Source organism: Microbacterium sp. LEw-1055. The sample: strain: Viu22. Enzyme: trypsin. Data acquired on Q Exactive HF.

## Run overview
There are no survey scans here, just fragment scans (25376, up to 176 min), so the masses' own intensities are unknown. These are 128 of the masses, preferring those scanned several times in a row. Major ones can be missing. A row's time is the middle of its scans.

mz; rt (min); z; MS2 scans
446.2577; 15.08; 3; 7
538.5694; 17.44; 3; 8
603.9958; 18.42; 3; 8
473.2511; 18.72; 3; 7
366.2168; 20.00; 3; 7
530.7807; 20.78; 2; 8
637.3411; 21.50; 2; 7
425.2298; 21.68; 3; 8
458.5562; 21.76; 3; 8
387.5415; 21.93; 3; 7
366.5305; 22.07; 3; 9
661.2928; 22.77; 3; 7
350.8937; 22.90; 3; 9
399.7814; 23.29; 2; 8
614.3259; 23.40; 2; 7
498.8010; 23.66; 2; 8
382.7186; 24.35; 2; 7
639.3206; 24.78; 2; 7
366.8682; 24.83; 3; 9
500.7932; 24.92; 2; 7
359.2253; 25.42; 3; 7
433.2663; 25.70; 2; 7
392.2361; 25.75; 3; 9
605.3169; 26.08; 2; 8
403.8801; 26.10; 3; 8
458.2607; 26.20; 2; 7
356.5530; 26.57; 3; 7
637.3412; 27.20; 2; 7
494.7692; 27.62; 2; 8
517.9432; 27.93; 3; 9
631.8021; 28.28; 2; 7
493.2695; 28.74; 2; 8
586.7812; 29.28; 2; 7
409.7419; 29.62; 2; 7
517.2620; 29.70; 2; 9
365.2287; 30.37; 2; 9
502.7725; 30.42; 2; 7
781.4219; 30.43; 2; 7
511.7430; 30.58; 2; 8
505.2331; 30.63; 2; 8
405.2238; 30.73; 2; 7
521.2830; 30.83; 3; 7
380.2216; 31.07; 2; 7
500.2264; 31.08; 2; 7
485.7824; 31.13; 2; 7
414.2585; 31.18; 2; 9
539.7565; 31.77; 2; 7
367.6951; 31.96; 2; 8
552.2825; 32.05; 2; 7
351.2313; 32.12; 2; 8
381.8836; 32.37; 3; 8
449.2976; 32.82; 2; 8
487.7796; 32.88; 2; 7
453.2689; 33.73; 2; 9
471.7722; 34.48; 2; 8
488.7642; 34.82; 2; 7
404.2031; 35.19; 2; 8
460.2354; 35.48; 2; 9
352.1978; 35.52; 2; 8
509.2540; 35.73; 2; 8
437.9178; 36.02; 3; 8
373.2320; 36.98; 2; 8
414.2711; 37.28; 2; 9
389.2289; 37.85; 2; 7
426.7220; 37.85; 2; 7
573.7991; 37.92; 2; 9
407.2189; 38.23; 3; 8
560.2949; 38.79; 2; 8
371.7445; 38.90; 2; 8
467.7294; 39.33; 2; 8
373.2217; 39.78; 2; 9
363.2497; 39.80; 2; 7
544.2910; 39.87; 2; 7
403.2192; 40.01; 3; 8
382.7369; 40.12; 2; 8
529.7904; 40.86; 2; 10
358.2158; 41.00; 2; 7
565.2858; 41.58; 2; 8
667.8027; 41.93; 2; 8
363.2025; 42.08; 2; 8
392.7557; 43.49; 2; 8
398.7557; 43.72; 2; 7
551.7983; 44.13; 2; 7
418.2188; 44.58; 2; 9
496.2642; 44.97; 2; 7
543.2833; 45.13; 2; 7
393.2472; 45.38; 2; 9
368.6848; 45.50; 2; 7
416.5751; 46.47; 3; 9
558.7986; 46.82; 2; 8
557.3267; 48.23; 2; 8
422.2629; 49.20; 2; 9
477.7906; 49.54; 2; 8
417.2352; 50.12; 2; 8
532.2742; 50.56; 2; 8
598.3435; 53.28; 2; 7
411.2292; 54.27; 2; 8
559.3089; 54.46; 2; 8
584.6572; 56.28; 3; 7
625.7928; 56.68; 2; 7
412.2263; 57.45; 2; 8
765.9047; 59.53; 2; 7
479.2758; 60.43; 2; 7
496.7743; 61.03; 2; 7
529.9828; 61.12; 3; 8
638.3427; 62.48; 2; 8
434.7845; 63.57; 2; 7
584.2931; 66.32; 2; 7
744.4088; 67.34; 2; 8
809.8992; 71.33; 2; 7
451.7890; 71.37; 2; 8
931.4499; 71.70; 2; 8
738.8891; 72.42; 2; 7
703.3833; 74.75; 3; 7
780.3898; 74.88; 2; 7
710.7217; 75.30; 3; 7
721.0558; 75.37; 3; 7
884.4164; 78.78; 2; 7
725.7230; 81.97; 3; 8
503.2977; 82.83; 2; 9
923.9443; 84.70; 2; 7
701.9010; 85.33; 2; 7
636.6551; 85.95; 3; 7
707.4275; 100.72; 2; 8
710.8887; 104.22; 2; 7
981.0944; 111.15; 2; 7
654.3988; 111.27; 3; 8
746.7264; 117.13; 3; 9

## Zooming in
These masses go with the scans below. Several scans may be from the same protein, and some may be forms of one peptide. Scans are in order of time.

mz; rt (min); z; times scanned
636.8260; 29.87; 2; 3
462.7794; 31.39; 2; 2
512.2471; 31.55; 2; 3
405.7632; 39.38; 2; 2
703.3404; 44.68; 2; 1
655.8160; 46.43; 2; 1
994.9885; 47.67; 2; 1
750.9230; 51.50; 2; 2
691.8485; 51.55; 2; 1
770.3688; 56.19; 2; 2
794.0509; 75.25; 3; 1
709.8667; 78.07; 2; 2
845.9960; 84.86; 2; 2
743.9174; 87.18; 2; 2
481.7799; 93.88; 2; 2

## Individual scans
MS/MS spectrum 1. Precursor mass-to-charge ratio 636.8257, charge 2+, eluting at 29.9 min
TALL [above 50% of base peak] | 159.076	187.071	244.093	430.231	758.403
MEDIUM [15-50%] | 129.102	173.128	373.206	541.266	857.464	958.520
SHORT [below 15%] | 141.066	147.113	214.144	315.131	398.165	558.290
Peptide: DAGATVTVQGPEK - 99%
Ions assigned:
244.09: b3
187.07: b2
159.08: a2
758.40: y7
430.23: y4
857.46: y8
541.27: y5-17
958.52: y9
373.21: y3
129.10: y1-18
398.17: b5-18
315.13: b4
558.29: y5
147.11: y1

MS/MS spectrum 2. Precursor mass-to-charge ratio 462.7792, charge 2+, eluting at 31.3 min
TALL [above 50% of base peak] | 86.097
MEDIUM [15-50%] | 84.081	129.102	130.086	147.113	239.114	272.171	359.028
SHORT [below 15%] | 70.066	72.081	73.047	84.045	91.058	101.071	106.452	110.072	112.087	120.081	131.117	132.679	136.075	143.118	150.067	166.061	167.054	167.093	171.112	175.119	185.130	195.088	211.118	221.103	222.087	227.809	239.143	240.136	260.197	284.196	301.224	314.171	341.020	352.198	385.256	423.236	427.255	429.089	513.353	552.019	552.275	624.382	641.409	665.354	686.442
Peptide: THIAEILK - 99%
Ions assigned:
86.10: imm(L/I)
239.11: b2
129.10: y1-18
84.08: imm(K-17)
147.11: y1
130.09: y1-17
110.07: imm(H)
314.17: int IAE
260.20: y2
552.28: b5
352.20: b3
84.05: imm(E-18)
211.12: a2
427.26: int IAEI
686.44: y6
221.10: b2-18
423.24: b4
185.13: int IA
665.35: b6
Apparently also in the isolation window: LGLQKLPR, 2+, precursor 462.80. Ions: b2 171.11, y1 175.12, y2 272.17, b3 284.20, y3 385.26, y4 513.35, y5 641.41

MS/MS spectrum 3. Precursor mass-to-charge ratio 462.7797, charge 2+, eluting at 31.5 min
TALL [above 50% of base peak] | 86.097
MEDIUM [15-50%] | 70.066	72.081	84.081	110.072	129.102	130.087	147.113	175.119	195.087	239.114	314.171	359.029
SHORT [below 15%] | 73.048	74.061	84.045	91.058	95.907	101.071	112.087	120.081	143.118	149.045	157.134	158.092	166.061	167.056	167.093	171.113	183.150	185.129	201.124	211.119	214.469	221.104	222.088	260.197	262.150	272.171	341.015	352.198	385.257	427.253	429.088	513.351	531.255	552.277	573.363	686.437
The same precursor as scan 2 and at about the same time. Recurring here: scan 2's b2, b3, b5, y1, y2 and y6.
Peptide: THIAEILK - 99%
Ions assigned:
86.10: imm(L/I)
239.11: b2
110.07: imm(H)
84.08: imm(K-17)
130.09: y1-17
147.11: y1
129.10: y1-18
314.17: int IAE
260.20: y2
552.28: b5
185.13: int IA
352.20: b3
686.44: y6
573.36: y5
157.13: int IA-28
221.10: b2-18
427.25: int IAEI
84.05: imm(E-18)
211.12: a2
74.06: a1

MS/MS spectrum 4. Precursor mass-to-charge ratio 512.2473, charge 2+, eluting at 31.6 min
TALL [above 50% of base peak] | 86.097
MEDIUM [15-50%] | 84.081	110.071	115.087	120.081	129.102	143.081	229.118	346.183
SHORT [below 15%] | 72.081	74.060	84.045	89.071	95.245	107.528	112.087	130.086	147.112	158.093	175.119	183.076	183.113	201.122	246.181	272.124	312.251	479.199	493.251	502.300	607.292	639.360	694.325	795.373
Peptide: IDTSNFGGGR - 99%
Ions assigned:
86.10: imm(L/I)
120.08: imm(F)
346.18: y4
229.12: b2
175.12: y1
201.12: a2
493.25: y5
795.37: y8
158.09: y1-17
694.33: y7
607.29: y6
74.06: imm(T)
112.09: imm(R-17)

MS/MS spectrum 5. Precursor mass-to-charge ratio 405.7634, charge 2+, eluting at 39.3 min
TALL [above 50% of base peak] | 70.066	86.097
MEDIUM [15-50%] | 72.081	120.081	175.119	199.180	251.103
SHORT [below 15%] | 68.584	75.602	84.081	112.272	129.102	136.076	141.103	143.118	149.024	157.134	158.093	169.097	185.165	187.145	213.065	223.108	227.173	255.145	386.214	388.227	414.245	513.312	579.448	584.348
Peptide: LLAVAAPR - 98%
Ions assigned:
86.10: imm(L/I)
70.07: imm(P)
199.18: a2
72.08: imm(V)
175.12: y1
141.10: int AP-28
255.15: y2-17
584.35: y6
414.25: y4
227.17: b2
513.31: y5
169.10: int AP
158.09: y1-17

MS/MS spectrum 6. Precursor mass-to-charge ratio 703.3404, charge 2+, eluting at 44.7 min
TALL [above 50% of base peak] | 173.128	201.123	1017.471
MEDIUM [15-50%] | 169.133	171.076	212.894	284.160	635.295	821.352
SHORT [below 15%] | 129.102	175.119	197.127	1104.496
Peptide: SLTSPVGEMSGGQR - 90%
Ions assigned:
173.13: a2
1017.47: y10
201.12: b2
821.35: y8
284.16: b3-18
635.30: y6
169.13: int PV-28
175.12: y1
1104.50: y11
197.13: int PV

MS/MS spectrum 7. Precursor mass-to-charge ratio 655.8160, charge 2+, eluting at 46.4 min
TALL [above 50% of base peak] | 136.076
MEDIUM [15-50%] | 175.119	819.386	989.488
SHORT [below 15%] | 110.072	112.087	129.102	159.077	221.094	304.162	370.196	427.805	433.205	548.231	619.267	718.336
Peptide: TGYGLTVADEER - 99%
Ions assigned:
136.08: imm(Y)
819.39: y7
175.12: y1
989.49: y9
433.21: y3
159.08: b2
619.27: y5
304.16: y2
221.09: int GY
112.09: imm(R-17)
548.23: y4
718.34: y6

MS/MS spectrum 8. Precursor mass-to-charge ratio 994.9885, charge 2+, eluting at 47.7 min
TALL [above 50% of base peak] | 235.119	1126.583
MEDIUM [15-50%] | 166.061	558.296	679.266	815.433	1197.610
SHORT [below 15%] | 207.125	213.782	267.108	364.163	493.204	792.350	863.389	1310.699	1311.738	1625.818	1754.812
Peptide: PHEEADLAPVDSVAPAASGR - 90%
Ions assigned:
235.12: b2
1126.58: y12
815.43: y9
1197.61: y13
558.30: y6
679.27: b6
863.39: b8
267.11: int HE
1310.70: y14
493.20: b4
364.16: b3
1625.82: y17
792.35: b7
207.13: a2

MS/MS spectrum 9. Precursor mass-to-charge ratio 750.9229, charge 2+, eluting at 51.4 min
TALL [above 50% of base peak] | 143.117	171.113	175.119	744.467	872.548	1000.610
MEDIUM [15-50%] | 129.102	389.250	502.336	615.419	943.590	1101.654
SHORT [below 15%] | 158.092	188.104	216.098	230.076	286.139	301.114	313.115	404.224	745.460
Peptide: VADNTGAKELLTIR - 99%
Ions assigned:
1000.61: y9
175.12: y1
744.47: y6
143.12: a2
171.11: b2
872.55: y7
1101.65: y10
389.25: y3
943.59: y8
615.42: y5
502.34: y4
286.14: b3
216.10: int NT
158.09: y1-17
230.08: int DN
301.11: int ADN
188.10: int NT-28

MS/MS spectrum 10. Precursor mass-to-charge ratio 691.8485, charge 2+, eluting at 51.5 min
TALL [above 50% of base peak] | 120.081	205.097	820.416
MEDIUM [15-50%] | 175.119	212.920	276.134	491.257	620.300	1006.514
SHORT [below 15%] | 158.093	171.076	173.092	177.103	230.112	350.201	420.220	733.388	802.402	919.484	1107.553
Peptide: FGATSVSLEASTGR - 99%
Ions assigned:
120.08: imm(F)
205.10: b2
820.42: y8
1006.51: y10
175.12: y1
491.26: y5
620.30: y6
276.13: b3
1107.55: y11
230.11: int GAT
733.39: y7
919.48: y9
420.22: y4
177.10: a2
158.09: y1-17
173.09: int AT
802.40: y8-18

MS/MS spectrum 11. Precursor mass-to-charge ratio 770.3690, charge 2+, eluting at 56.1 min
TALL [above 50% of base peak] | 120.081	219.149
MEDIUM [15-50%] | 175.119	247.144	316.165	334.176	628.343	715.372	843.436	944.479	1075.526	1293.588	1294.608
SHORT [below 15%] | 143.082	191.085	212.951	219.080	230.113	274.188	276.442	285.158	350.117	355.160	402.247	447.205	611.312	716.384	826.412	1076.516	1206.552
Peptide: FVSMMTQSPEQVR - 99%
Ions assigned:
120.08: imm(F)
219.15: a2
944.48: y8
247.14: b2
628.34: y5
715.37: y6
1293.59: y11
334.18: b3
1075.53: y9
316.17: b3-18
175.12: y1
843.44: y7
219.08: int SM
191.09: int SM-28
826.41: y7-17
1206.55: y10
447.21: b4-18
402.25: y3
355.16: int PEQ
230.11: int TQ
274.19: y2
611.31: y5-17

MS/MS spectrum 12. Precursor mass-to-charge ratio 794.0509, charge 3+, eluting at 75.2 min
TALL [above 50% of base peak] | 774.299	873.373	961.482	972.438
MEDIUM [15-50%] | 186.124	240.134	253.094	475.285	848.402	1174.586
Peptide: HDGTSFEVVYANVLEEDEKAK - 90%
Ions assigned:
873.37: b8
972.44: b9
961.48: y8
774.30: b7
475.29: y4
253.09: b2
848.40: y7
1174.59: y10

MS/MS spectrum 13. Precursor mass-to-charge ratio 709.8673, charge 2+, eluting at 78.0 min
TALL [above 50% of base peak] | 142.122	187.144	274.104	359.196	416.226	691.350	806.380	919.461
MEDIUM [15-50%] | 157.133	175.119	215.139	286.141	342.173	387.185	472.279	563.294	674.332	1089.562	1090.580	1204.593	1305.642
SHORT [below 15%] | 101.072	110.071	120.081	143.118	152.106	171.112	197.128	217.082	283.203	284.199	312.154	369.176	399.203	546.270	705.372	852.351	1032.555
Peptide: ITDGLLDQFGPSR - 99%
Ions assigned:
919.46: y8
806.38: y7
691.35: y6
416.23: y4
187.14: a2
274.10: int TDG
215.14: b2
563.29: y5
1204.59: y11
1089.56: y10
387.19: b4
175.12: y1
674.33: y6-17
286.14: int DGL
342.17: y3-17
1305.64: y12
197.13: b2-18
1032.56: y9
217.08: int TD
171.11: int GL
101.07: imm(Q)
120.08: imm(F)
312.15: b3-18
369.18: b4-18
284.20: int GLL
399.20: y4-17
546.27: y5-17
143.12: int GL-28

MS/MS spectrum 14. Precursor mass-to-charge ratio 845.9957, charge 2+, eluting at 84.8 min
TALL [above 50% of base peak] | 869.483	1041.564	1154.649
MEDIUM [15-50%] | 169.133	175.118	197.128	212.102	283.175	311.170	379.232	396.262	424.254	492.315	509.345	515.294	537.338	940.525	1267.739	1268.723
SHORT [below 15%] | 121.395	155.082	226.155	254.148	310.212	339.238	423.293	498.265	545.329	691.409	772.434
Peptide: LGGPVLLTAPGSLPGSVR - 90%
Ions assigned:
869.48: y9
1041.56: y11
1154.65: y12
169.13: int PV-28
940.53: y10
424.25: b5
396.26: a5
311.17: int GGPV
1267.74: y13
509.35: a6
197.13: int PV
175.12: y1
537.34: b6
515.29: y5
212.10: int GGP
155.08: int GP
254.15: int GPV
310.21: int PVL
498.27: y5-17
423.29: int PVLL
772.43: y8

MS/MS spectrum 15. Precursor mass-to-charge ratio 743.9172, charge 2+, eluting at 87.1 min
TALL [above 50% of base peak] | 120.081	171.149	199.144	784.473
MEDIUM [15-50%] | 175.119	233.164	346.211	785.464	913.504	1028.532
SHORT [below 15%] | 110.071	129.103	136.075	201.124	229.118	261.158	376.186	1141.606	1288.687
Peptide: VVFLDEPTAALGVR - 90%
Ions assigned:
120.08: imm(F)
171.15: a2
199.14: b2
784.47: y8
233.16: int FL-28
1028.53: y10
913.50: y9
175.12: y1
346.21: b3
376.19: int FLD
1288.69: y12
1141.61: y11
229.12: int LD
261.16: int FL
201.12: int LD-28

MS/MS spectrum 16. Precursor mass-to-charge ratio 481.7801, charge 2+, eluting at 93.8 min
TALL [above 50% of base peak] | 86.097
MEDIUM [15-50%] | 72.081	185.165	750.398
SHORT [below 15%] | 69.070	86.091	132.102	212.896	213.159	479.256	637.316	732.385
Peptide: IVSLAPEVI, carrying a sodium ion in place of a proton (+21.982 Da) at an undetermined site - 90%
Ions assigned:
86.10: imm(L/I)
72.08: imm(V)
185.17: a2
750.40: y7
132.10: y1
213.16: b2
732.39: b7
479.26: y4

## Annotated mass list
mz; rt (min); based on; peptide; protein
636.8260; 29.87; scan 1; DAGATVTVQGPEK; -
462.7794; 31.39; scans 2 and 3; THIAEILK; -
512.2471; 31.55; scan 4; IDTSNFGGGR; -
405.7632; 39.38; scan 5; LLAVAAPR; -
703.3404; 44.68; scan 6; SLTSPVGEMSGGQR; Sugar ABC transporter ATP-binding protein (A0A147FBU6)
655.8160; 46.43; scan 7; TGYGLTVADEER; -
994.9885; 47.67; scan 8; PHEEADLAPVDSVAPAASGR; -
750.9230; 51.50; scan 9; VADNTGAKELLTIR; rplN
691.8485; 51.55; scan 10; FGATSVSLEASTGR; -
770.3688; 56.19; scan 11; FVSMMTQSPEQVR; -
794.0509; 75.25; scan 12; HDGTSFEVVYANVLEEDEKAK; -
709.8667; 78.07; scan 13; ITDGLLDQFGPSR; -
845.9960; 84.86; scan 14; LGGPVLLTAPGSLPGSVR; -
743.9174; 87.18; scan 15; VVFLDEPTAALGVR; Sugar ABC transporter ATP-binding protein (A0A147FBU6)
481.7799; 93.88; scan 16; IVSLAPEVI plus a sodium ion in place of a proton (+21.982 Da), site not determined; rplN

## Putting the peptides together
- Scans 6 and 15: 2 peptides of Sugar ABC transporter ATP-binding protein (RSA3_02225, A0A147FBU6, Microbacterium testaceum). These scans cover residues 145-158 and 173-186 of its 258 residues.
- Scans 9 and 16: 2 peptides of 50S ribosomal protein L14 (rplN, A0ACD4B3V3, Microbacterium maritypicum). These scans cover residues 10-23 and 114-122 of its 122 residues.